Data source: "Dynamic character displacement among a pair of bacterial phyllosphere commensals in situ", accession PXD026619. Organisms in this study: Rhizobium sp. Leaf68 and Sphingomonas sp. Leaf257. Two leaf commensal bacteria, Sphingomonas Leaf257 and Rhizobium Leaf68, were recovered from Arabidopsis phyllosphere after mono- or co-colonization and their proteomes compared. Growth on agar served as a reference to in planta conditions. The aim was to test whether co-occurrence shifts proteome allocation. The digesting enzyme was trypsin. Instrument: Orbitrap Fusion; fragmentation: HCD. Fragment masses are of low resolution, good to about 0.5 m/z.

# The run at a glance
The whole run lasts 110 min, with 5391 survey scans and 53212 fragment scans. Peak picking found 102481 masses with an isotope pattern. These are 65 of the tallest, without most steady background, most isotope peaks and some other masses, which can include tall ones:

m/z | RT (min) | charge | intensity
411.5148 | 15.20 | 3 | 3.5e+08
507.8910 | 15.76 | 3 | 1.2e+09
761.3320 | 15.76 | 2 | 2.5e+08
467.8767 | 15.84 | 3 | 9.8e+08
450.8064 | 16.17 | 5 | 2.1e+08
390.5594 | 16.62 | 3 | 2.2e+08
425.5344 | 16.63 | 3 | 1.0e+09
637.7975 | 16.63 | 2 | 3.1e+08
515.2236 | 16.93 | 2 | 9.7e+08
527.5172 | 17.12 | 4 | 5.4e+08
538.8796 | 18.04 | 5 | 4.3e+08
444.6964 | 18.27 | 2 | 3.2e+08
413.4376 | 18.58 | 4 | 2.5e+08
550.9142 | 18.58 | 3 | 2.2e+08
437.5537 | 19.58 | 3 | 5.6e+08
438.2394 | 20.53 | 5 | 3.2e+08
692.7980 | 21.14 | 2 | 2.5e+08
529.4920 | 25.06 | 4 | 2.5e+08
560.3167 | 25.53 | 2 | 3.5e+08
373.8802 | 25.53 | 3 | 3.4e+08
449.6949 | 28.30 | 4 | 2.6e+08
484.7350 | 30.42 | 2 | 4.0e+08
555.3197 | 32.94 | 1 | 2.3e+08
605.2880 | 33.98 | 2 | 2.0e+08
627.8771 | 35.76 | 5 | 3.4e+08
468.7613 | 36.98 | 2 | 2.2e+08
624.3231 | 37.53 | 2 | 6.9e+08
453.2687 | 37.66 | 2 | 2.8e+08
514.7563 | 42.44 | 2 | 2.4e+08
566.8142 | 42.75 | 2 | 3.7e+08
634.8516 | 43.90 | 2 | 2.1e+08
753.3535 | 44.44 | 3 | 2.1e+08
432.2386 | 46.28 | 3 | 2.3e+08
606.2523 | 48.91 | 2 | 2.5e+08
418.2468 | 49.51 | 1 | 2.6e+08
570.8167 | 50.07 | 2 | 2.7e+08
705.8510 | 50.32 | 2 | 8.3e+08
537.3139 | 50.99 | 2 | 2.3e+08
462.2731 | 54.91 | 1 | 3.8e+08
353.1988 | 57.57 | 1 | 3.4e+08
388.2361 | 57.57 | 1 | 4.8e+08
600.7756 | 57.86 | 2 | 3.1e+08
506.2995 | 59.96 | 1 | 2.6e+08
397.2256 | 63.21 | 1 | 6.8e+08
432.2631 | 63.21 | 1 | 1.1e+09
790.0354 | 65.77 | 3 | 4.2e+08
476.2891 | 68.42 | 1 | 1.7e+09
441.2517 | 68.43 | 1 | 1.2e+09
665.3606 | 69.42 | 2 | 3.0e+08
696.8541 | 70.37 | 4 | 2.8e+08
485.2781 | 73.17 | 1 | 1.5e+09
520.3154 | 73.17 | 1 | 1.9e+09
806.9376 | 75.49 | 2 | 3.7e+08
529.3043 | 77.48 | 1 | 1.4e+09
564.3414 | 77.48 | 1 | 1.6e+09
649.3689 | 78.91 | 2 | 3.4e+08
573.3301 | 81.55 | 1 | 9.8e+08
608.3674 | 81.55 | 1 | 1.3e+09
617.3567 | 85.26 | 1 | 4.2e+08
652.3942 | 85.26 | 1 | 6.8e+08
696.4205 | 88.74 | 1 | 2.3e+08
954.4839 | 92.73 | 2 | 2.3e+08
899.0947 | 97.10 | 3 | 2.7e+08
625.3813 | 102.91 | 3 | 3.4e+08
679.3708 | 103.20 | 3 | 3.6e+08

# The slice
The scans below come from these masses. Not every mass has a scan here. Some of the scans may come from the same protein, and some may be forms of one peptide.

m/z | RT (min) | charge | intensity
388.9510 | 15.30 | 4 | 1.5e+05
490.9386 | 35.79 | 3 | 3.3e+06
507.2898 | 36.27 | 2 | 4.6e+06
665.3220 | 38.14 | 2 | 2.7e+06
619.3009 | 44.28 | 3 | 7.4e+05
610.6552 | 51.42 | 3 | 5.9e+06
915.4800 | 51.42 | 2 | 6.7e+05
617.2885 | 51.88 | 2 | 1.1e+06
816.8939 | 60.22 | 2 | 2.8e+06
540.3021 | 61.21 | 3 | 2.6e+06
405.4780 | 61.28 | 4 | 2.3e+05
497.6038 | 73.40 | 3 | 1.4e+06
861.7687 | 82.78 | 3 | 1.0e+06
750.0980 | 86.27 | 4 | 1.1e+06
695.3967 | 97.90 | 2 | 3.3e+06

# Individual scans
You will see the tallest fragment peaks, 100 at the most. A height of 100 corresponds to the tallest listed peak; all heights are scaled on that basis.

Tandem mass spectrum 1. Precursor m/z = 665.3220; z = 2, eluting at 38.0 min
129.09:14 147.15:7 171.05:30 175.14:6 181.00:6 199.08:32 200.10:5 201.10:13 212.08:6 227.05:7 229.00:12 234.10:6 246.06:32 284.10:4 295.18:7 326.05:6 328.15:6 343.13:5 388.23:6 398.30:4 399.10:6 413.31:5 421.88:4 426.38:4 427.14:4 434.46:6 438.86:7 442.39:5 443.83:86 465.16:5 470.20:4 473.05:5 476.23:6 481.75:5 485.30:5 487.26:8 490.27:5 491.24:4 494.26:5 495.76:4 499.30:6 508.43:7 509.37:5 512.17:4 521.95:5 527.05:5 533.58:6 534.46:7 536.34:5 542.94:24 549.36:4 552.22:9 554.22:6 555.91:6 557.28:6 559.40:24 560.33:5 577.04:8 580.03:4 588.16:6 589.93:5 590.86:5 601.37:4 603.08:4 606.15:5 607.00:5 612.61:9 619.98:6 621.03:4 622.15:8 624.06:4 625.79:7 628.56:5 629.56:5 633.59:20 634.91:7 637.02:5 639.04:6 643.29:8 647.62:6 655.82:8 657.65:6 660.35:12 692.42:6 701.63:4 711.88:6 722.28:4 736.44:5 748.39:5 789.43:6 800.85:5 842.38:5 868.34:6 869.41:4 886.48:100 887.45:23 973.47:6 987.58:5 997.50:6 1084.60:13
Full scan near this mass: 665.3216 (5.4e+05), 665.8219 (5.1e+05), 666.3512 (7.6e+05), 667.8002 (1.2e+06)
What each peak is: 147.15 y(1), 234.10 y(2), 559.40 y(5), 660.35 y(6), 789.43 y(7), 886.48 y(8), 443.83 y(8)^2, 987.58 y(9), 1084.60 y(10), 542.94 y(10)^2, 246.06 b(2), 343.13 b(3), 129.09 y(1)-H2O, 643.29 y(6)-NH3, 229.00 b(2)-NH3, 326.05 b(3)-NH3, 427.14 b(4)-NH3, 560.33 y(5)+i, 887.45 y(8)+i
Putative peptide: MNPTPETPDLSK (0.98)
From: histidine kinase (N4G62_18230, A0ABU5LVL5, Sphingomonas sanguinis)

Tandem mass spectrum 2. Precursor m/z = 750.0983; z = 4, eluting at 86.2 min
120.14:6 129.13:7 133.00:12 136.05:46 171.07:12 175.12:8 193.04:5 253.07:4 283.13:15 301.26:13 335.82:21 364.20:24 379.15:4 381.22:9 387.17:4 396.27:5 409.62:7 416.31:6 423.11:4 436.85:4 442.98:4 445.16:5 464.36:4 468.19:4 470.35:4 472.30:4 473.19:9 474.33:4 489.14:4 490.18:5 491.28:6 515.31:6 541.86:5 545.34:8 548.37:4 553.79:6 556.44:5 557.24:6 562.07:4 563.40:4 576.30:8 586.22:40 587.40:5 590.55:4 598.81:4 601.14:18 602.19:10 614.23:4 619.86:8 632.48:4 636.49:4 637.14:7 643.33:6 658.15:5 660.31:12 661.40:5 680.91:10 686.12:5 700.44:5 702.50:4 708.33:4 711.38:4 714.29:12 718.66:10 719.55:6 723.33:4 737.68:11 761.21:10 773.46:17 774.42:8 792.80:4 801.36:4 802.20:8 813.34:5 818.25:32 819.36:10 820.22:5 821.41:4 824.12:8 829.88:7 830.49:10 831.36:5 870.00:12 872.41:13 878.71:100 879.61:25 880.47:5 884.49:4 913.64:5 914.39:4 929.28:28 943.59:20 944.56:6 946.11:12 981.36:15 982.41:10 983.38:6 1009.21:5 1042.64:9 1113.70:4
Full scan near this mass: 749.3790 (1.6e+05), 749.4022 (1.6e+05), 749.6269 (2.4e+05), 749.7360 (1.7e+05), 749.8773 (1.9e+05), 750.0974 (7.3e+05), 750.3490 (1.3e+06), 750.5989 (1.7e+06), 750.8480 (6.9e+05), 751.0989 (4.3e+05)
What each peak is: 175.12 y(1), 416.31 y(3), 545.34 y(4), 660.31 y(5), 773.46 y(6), 872.41 y(7), 943.59 y(8), 1042.64 y(9), 1113.70 y(10), 680.91 y(12)^2, 737.68 y(13)^2, 829.88 y(15)^2, 878.71 y(16)^2, 586.22 y(16)^3, 929.28 y(17)^2, 619.86 y(17)^3, 253.07 b(2), 473.19 b(4), 601.14 b(5), 301.26 b(5)^2, 761.21 b(6), 381.22 b(6)^2, 818.25 b(7), 981.36 b(8), 643.33 y(5)-NH3, 136.05 Imm-Y, 661.40 y(5)+i, 774.42 y(6)+i, 944.56 y(8)+i, 982.41 b(8)+i
Putative peptide: HDGYQC(cam)GYC(cam)TPGQIC(cam)SAVAVLDEIKR (0.99)
From: Aldehyde dehydrogenase iron-sulfur subunit (paoA, A0A7Y7QVS7, Sphingomonas sanguinis)

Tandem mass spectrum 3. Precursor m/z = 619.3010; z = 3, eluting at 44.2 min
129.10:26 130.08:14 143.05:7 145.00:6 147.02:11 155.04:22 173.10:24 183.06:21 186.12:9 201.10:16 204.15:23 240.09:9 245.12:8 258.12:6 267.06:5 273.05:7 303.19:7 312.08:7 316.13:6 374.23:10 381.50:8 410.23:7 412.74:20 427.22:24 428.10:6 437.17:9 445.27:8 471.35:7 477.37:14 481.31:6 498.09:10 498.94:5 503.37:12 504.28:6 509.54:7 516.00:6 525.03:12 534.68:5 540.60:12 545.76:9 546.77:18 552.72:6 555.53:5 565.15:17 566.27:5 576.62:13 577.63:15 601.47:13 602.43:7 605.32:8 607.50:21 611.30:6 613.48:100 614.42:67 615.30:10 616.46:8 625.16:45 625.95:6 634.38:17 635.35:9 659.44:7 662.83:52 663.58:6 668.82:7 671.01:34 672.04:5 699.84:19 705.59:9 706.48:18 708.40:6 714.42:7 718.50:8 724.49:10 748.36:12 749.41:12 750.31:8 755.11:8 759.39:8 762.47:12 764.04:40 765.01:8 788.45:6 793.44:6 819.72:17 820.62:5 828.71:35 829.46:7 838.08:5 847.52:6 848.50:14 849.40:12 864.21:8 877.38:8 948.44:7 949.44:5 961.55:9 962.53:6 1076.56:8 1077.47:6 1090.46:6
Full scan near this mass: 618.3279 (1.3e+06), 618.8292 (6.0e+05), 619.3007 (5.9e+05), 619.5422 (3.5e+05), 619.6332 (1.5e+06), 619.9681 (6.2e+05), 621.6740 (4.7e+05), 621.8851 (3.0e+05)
What each peak is: 147.02 y(1), 204.15 y(2), 303.19 y(3), 374.23 y(4), 503.37 y(5), 634.38 y(6), 762.47 y(7), 961.55 y(9), 481.31 y(9)^2, 1090.46 y(10), 545.76 y(10)^2, 671.01 y(12)^2, 706.48 y(13)^2, 764.04 y(14)^2, 828.71 y(15)^2, 864.21 y(16)^2, 576.62 y(16)^3, 201.10 b(2), 445.27 b(4), 129.10 y(1)-H2O, 186.12 y(2)-H2O, 183.06 b(2)-H2O, 312.08 b(3)-H2O, 427.22 b(4)-H2O, 498.09 b(5)-H2O, 611.30 b(6)-H2O, 748.36 b(7)-H2O, 877.38 b(8)-H2O, 948.44 b(9)-H2O, 173.10 a(2), 613.48 precursor-H2O^3, 428.10 b(4)-H2O+i, 635.35 y(6)+i, 949.44 b(9)-H2O+i, 962.53 y(9)+i
Putative peptide: EAEDALHEAQKMEAVGK (0.99)
From: histidine kinase (N4G62_18230, A0ABU5LVL5, Sphingomonas sanguinis)

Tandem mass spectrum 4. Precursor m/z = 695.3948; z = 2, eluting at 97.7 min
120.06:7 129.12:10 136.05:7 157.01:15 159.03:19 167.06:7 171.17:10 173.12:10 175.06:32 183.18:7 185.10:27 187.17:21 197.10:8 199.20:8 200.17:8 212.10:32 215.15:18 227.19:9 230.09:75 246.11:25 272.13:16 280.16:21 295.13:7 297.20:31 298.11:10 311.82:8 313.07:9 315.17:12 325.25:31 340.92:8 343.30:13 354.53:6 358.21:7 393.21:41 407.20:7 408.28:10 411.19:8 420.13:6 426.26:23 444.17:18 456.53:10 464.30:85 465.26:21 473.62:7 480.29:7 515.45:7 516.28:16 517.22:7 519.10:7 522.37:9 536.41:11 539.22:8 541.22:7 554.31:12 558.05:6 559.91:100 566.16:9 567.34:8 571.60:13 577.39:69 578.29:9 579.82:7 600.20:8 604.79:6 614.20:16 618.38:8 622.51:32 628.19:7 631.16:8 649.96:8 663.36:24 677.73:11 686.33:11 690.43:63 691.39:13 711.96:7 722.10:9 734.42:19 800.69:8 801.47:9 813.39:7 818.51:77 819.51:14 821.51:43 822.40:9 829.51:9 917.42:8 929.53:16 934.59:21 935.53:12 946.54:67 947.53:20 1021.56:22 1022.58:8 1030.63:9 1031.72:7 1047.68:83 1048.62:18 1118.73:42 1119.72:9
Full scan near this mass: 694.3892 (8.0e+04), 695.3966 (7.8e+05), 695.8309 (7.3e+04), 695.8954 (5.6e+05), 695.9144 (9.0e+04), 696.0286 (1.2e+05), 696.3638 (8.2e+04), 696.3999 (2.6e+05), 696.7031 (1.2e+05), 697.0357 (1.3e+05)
What each peak is: 175.06 y(1), 246.11 y(2), 393.21 y(3), 464.30 y(4), 577.39 y(5), 690.43 y(6), 818.51 y(7), 946.54 y(8), 1047.68 y(9), 129.12 b(2), 230.09 b(3), 343.30 b(4), 444.17 b(5), 813.39 b(8), 157.01 y(1)-H2O, 801.47 y(7)-NH3, 929.53 y(8)-NH3, 212.10 b(3)-H2O, 325.25 b(4)-H2O, 426.26 b(5)-H2O, 554.31 b(6)-H2O, 315.17 a(4), 686.33 precursor-H2O^2, 120.06 Imm-F, 465.26 y(4)+i, 578.29 y(5)+i, 691.39 y(6)+i, 819.51 y(7)+i, 947.53 y(8)+i, 1048.62 y(9)+i
Putative peptide: GATLTQQLLAFAR (0.99)
From: histidine kinase (N4G62_18230, A0ABU5LVL5, Sphingomonas sanguinis)

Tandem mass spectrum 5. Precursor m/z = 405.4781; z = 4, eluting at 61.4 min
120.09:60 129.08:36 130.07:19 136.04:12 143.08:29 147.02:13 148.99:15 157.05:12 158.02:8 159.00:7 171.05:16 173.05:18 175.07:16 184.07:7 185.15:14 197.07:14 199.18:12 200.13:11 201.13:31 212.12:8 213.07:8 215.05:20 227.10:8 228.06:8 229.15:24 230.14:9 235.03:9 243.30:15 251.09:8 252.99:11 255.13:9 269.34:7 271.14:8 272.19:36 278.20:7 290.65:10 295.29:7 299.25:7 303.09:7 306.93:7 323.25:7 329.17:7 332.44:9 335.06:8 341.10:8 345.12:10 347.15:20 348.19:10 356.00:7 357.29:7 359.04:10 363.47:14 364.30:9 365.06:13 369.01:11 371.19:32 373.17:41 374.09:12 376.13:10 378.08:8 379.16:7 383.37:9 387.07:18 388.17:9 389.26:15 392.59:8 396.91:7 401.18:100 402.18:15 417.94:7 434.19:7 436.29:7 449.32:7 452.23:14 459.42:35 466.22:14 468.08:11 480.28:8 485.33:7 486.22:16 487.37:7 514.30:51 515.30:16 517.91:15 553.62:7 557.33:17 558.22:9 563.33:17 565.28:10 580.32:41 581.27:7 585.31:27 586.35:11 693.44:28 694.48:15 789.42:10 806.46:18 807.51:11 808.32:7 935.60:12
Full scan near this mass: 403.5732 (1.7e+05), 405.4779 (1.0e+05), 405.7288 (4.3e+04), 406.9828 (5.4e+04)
What each peak is: 147.02 y(1), 303.09 y(2), 466.22 y(3), 580.32 y(4), 693.44 y(5), 806.46 y(6), 935.60 y(7), 517.91 y(8)^2, 272.19 b(2), 201.13 b(3)^2, 514.30 b(4), 585.31 b(5), 563.33 y(4)-NH3, 459.42 y(7)-H2O^2, 255.13 b(2)-NH3, 373.17 a(3), 557.33 a(5), 129.08 a(1) or y(1)-H2O, 136.04 Imm-Y, 515.30 b(4)+i, 581.27 y(4)+i, 586.35 b(5)+i, 694.48 y(5)+i, 807.51 y(6)+i
Putative peptide: RDEIAVELLNYRK (0.99)
From: histidine kinase (N4G62_18230, A0ABU5LVL5, Sphingomonas sanguinis)

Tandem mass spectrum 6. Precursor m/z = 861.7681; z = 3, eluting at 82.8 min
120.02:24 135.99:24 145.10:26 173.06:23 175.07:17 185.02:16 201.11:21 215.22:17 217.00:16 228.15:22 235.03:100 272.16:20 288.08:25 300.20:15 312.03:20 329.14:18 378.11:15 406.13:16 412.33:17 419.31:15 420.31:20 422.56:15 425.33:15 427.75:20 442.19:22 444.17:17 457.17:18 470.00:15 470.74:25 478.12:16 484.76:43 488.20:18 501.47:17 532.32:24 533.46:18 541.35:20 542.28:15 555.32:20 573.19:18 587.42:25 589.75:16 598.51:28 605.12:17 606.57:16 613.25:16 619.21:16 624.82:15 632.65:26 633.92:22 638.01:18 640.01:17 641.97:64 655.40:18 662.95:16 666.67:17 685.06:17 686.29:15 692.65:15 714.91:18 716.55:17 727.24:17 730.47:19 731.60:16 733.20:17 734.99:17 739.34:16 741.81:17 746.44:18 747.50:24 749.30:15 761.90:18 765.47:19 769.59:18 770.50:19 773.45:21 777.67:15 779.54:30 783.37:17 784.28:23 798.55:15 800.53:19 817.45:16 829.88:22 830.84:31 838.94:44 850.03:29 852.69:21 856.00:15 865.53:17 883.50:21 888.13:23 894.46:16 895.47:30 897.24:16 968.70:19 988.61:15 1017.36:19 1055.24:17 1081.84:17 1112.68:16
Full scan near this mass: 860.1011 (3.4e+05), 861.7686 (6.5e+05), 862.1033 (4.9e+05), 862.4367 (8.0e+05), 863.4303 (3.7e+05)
What each peak is: 175.07 y(1), 779.54 y(6), 215.22 b(2), 632.65 b(11)^2 or y(5), 120.02 Imm-F
Putative peptide: DVFRQSIVGNFNGEQIFQSELR (0.15); or TAATEAPGQQAQYALGEQIGFYLR (0.10)
More than one peptide fits the precursor and some of the fragments.

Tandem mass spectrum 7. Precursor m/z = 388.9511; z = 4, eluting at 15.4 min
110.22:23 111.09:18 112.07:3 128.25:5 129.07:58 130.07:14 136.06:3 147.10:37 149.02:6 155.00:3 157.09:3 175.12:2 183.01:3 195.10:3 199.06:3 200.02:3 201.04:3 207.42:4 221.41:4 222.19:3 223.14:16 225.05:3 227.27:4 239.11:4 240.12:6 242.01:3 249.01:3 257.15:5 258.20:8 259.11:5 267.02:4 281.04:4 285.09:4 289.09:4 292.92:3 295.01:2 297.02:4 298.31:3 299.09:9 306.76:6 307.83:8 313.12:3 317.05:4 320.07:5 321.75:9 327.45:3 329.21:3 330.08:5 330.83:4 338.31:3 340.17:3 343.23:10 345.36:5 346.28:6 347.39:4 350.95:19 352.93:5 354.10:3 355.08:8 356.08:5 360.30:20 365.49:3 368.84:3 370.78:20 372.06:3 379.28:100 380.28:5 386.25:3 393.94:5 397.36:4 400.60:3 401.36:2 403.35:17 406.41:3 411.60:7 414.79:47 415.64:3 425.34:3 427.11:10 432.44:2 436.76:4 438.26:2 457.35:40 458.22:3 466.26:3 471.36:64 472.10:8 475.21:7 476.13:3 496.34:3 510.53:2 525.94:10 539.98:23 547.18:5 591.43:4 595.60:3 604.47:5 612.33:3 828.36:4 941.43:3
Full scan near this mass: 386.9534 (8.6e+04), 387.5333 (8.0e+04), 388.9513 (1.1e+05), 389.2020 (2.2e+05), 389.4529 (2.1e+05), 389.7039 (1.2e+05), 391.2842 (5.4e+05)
What each peak is: 147.10 y(1), 346.28 y(3), 475.21 y(4), 612.33 y(5), 313.12 b(2), 321.75 b(5)^2, 379.28 b(6)^2, 828.36 b(7), 414.79 b(7)^2, 941.43 b(8), 471.36 b(8)^2, 539.98 b(9)^2, 360.30 b(9)^3, 403.35 b(10)^3, 427.11 b(11)^3, 129.07 a(1) or y(1)-H2O, 110.22 Imm-H, 476.13 y(4)+i
Putative peptide: RREAEDALHEAQK (0.99)
From: histidine kinase (N4G62_18230, A0ABU5LVL5, Sphingomonas sanguinis)

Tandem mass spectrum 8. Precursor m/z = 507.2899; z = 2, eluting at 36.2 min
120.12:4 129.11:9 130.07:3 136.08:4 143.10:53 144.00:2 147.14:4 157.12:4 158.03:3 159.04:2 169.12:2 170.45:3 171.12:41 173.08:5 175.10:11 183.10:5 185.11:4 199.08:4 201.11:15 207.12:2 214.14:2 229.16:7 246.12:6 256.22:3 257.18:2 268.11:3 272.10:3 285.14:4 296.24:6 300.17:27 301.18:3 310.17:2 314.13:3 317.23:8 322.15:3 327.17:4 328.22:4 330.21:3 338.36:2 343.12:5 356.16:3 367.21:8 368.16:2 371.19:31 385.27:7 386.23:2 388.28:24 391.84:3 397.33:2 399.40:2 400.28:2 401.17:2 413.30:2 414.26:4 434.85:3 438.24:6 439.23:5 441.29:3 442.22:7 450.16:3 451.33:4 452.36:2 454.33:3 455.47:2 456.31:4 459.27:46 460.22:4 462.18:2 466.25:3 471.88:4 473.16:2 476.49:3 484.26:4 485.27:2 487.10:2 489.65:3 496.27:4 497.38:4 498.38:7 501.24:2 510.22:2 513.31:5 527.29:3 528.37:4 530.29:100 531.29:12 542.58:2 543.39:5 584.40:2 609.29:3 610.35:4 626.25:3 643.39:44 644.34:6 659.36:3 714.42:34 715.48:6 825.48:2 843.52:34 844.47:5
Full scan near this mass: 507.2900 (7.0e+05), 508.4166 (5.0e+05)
What each peak is: 175.10 y(1), 246.12 y(2), 317.23 y(3), 388.28 y(4), 459.27 y(5), 530.29 y(6), 643.39 y(7), 714.42 y(8), 843.52 y(9), 171.12 b(2), 300.17 b(3), 371.19 b(4), 484.26 b(5), 157.12 y(1)-H2O, 229.16 y(2)-NH3, 442.22 y(5)-NH3, 513.31 y(6)-NH3, 825.48 y(9)-H2O, 466.25 b(5)-H2O, 143.10 a(2), 460.22 y(5)+i, 531.29 y(6)+i, 644.34 y(7)+i, 715.48 y(8)+i, 844.47 y(9)+i
Putative peptide: AVEAIAAAAAR (0.99)
From: histidine kinase (N4G62_18230, A0ABU5LVL5, Sphingomonas sanguinis)

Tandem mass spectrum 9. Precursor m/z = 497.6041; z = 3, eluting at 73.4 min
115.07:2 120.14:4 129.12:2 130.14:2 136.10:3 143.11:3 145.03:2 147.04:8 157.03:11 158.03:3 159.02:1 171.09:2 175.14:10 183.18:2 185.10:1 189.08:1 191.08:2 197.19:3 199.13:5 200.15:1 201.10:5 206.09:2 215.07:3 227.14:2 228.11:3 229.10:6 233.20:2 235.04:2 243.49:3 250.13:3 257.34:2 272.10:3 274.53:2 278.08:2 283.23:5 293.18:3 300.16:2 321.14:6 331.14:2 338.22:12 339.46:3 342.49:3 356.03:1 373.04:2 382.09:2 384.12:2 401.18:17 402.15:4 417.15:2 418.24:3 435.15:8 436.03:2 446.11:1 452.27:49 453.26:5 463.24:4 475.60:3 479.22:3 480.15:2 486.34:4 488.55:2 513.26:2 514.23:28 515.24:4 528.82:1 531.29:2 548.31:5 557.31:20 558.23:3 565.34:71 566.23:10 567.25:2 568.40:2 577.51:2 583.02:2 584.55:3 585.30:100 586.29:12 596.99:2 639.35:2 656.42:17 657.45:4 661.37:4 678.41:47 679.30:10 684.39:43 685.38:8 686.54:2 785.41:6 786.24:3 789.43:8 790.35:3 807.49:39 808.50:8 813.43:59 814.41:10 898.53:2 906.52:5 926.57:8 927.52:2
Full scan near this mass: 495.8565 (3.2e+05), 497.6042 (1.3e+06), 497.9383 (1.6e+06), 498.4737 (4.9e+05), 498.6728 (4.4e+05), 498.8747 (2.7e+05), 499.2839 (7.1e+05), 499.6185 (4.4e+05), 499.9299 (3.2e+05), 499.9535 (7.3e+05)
Against scan 5, this peptide measures about 128.09 Da lighter. Recurring here: scan 5's b(2), b(4) and b(5). Shifted by that mass: scan 5's y(2) to 175.14 (y(1) here), y(3) to 338.22 (y(2) here), y(4) to 452.27 (y(3) here), y(5) to 565.34 (y(4) here), y(6) to 678.41 (y(5) here).
What each peak is: 175.14 y(1), 338.22 y(2), 452.27 y(3), 565.34 y(4), 678.41 y(5), 807.49 y(6), 906.52 y(7), 272.10 b(2), 401.18 b(3), 514.23 b(4), 585.30 b(5), 684.39 b(6), 813.43 b(7), 926.57 b(8), 157.03 y(1)-H2O, 321.14 y(2)-NH3, 435.15 y(3)-NH3, 548.31 y(4)-NH3, 661.37 y(5)-NH3, 789.43 y(6)-H2O, 129.12 a(1), 557.31 a(5), 656.42 a(6), 136.10 Imm-Y, 402.15 b(3)+i, 436.03 y(3)-NH3+i, 453.26 y(3)+i, 515.24 b(4)+i, 566.23 y(4)+i, 586.29 b(5)+i, 679.30 y(5)+i, 685.38 b(6)+i, 790.35 y(6)-H2O+i, 808.50 y(6)+i, 814.41 b(7)+i, 927.52 b(8)+i
Putative peptide: RDEIAVELLNYR (0.99)
From: histidine kinase (N4G62_18230, A0ABU5LVL5, Sphingomonas sanguinis)

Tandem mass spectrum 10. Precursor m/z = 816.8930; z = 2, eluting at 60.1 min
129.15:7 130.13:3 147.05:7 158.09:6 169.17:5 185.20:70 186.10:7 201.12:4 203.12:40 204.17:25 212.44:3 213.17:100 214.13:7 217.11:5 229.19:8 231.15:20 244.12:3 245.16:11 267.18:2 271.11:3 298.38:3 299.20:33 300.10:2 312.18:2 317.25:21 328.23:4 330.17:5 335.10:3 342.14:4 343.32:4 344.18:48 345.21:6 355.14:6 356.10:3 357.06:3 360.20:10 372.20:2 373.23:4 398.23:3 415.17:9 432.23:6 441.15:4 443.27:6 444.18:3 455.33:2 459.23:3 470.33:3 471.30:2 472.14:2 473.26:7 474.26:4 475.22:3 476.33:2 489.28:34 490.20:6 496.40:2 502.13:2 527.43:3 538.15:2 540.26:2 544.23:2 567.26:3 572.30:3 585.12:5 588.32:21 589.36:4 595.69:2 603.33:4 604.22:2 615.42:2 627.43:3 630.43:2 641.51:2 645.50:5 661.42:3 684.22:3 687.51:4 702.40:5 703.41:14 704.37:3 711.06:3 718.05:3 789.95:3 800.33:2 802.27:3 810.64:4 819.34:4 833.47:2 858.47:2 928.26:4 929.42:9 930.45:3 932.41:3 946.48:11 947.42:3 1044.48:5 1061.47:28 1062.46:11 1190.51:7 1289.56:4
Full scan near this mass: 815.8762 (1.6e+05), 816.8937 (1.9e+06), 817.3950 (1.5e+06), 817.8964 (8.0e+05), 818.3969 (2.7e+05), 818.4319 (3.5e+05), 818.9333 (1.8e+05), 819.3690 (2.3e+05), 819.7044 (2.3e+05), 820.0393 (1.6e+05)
What each peak is: 147.05 y(1), 204.17 y(2), 317.25 y(3), 432.23 y(4), 489.28 y(5), 588.32 y(6), 703.41 y(7), 946.48 y(9), 1061.47 y(10), 1190.51 y(11), 1289.56 y(12), 213.17 b(2), 344.18 b(3), 443.27 b(4), 572.30 b(5), 930.45 b(8), 129.15 y(1)-H2O, 299.20 y(3)-H2O, 929.42 y(9)-NH3, 1044.48 y(10)-NH3, 185.20 a(2), 544.23 a(5), 415.17 y(4)-NH3 or a(4), 490.20 y(5)+i, 589.36 y(6)+i, 704.37 y(7)+i, 947.42 y(9)+i, 1062.46 y(10)+i
Putative peptide: VLMVEDQDDVGDLGK (0.99)
From: a variant or close relative of histidine kinase (N4G62_18230, A0ABU5LVL5, Sphingomonas sanguinis)

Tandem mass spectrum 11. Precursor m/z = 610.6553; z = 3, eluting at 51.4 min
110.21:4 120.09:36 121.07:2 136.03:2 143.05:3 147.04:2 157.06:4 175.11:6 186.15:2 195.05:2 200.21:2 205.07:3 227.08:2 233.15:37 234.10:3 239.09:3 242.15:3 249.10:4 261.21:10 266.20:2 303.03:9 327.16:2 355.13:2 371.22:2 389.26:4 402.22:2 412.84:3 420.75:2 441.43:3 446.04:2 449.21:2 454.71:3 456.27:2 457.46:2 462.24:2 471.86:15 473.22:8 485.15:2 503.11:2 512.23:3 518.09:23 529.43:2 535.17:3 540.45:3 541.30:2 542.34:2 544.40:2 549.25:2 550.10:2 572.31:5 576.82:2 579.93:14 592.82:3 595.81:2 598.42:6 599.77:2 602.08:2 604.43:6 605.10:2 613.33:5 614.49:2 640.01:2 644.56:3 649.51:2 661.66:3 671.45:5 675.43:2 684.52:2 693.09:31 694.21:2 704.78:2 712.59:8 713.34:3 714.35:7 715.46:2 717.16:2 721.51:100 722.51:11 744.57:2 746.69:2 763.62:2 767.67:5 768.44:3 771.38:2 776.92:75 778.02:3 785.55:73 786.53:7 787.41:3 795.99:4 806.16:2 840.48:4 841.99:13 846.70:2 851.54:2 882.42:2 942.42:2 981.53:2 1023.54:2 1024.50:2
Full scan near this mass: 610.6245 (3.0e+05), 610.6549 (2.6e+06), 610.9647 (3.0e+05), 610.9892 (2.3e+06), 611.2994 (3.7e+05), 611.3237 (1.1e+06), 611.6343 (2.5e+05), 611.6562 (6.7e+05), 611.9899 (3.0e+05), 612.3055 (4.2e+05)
What each peak is: 175.11 y(1), 402.22 y(3), 473.22 y(4), 572.31 y(5), 671.45 y(6), 471.86 y(8)^2, 529.43 y(9)^2, 579.93 y(10)^2, 693.09 y(12)^2, 721.51 y(13)^2, 785.55 y(14)^2, 841.99 y(15)^2, 261.21 b(2), 389.26 b(3), 712.59 y(13)-H2O^2, 518.09 y(14)-H2O^3, 371.22 b(3)-H2O, 233.15 a(2), 120.09 Imm-F
Putative peptide: FLQGPETDRDVVAQVR (0.99)
From: a variant or close relative of histidine kinase (N4G62_18230, A0ABU5LVL5, Sphingomonas sanguinis)

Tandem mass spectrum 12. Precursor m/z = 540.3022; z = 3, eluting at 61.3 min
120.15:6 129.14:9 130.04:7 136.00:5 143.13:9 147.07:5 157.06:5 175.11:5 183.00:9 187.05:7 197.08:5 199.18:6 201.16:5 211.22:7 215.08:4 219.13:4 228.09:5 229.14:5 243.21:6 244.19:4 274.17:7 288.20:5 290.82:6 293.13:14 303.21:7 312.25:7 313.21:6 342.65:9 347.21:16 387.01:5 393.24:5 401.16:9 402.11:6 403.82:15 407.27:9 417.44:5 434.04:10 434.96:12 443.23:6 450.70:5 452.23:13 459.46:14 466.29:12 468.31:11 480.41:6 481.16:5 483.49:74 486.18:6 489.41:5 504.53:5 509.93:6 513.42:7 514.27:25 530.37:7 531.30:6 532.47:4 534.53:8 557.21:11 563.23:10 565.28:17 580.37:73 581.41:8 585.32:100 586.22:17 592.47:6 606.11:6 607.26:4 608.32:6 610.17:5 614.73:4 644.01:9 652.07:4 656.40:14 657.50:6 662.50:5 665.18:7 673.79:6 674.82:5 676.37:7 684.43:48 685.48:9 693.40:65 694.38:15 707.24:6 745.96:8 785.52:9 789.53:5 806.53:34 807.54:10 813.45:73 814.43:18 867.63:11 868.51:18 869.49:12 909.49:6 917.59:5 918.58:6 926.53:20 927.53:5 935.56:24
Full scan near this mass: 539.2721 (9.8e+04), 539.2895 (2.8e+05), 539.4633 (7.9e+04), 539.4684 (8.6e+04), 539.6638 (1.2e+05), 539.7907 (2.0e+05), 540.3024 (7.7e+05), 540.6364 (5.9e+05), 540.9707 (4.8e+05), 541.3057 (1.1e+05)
The same neutral mass as scan 5, at another charge and at about the same time. Shared peaks include scan 5's b(5), y(1), y(2), y(3), y(4), y(5), y(6) and y(7).
What each peak is: 147.07 y(1), 303.21 y(2), 466.29 y(3), 580.37 y(4), 693.40 y(5), 347.21 y(5)^2, 806.53 y(6), 403.82 y(6)^2, 935.56 y(7), 468.31 y(7)^2, 401.16 b(3), 514.27 b(4), 585.32 b(5), 293.13 b(5)^2, 684.43 b(6), 342.65 b(6)^2, 813.45 b(7), 926.53 b(8), 676.37 y(5)-NH3, 459.46 y(7)-H2O^2, 129.14 a(1) or y(1)-H2O, 407.27 b(7)^2 or y(10)^3, 581.41 y(4)+i, 586.22 b(5)+i, 685.48 b(6)+i, 694.38 y(5)+i, 807.54 y(6)+i, 814.43 b(7)+i, 927.53 b(8)+i
Putative peptide: RDEIAVELLNYRK (0.99)
From: histidine kinase (N4G62_18230, A0ABU5LVL5, Sphingomonas sanguinis)

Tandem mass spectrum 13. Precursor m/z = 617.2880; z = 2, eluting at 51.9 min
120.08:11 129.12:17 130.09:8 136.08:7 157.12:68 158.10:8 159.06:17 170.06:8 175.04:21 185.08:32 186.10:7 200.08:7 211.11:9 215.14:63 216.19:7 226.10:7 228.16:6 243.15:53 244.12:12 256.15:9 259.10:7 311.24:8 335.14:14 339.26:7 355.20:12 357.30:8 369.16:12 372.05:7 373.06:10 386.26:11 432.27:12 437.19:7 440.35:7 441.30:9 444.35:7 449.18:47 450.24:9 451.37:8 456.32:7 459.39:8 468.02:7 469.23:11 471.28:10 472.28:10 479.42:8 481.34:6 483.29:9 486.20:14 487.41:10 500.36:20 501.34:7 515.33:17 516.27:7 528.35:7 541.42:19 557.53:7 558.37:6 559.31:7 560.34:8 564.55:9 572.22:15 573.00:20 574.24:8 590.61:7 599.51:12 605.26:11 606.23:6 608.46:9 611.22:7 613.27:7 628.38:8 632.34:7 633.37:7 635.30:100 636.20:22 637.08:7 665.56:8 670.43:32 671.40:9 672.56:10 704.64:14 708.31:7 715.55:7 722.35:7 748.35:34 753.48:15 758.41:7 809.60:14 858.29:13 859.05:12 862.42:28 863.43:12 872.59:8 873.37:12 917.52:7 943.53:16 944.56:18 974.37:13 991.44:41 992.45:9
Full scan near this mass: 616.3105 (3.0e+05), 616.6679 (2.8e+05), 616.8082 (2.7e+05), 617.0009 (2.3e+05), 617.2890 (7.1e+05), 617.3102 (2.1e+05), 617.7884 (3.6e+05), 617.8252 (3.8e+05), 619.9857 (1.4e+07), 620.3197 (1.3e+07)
What each peak is: 175.04 y(1), 335.14 y(2), 449.18 y(3), 635.30 y(4), 748.35 y(5), 862.42 y(6), 991.44 y(7), 243.15 b(2), 372.05 b(3), 486.20 b(4), 157.12 y(1)-H2O, 974.37 y(7)-NH3, 469.23 b(4)-NH3, 215.14 a(2), 608.46 precursor-H2O^2, 159.06 Imm-W, 450.24 y(3)+i, 636.20 y(4)+i, 863.43 y(6)+i, 992.45 y(7)+i
Putative peptide: LEENLWNC(cam)R (0.99)
From: histidine kinase (N4G62_18230, A0ABU5LVL5, Sphingomonas sanguinis)

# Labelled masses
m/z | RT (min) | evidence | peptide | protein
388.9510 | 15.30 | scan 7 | RREAEDALHEAQK | histidine kinase (A0ABU5LVL5)
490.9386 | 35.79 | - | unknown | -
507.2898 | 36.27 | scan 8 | AVEAIAAAAAR | histidine kinase (A0ABU5LVL5)
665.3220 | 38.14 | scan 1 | MNPTPETPDLSK | histidine kinase (A0ABU5LVL5)
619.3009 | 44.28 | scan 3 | EAEDALHEAQKMEAVGK | histidine kinase (A0ABU5LVL5)
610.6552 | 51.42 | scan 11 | FLQGPETDRDVVAQVR | a variant or close relative of histidine kinase (A0ABU5LVL5)
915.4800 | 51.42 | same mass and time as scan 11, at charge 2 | FLQGPETDRDVVAQVR | a variant or close relative of histidine kinase (A0ABU5LVL5)
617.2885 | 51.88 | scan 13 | LEENLWNC(cam)R | histidine kinase (A0ABU5LVL5)
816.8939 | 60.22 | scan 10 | VLMVEDQDDVGDLGK | a variant or close relative of histidine kinase (A0ABU5LVL5)
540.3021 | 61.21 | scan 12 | RDEIAVELLNYRK | histidine kinase (A0ABU5LVL5)
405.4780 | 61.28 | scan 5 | RDEIAVELLNYRK | histidine kinase (A0ABU5LVL5)
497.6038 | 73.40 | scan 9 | RDEIAVELLNYR | histidine kinase (A0ABU5LVL5)
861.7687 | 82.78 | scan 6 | DVFRQSIVGNFNGEQIFQSELR (only a guess) | -
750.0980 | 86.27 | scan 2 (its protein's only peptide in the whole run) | HDGYQC(cam)GYC(cam)TPGQIC(cam)SAVAVLDEIKR | paoA (rests on one peptide)
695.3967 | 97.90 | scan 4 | GATLTQQLLAFAR | histidine kinase (A0ABU5LVL5)

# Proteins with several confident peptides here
- Scans 1, 3, 4, 5, 7, 8, 9, 10, 11, 12 and 13: 10 peptides of histidine kinase (N4G62_18230, A0ABU5LVL5, Sphingomonas sanguinis) or of its close relatives.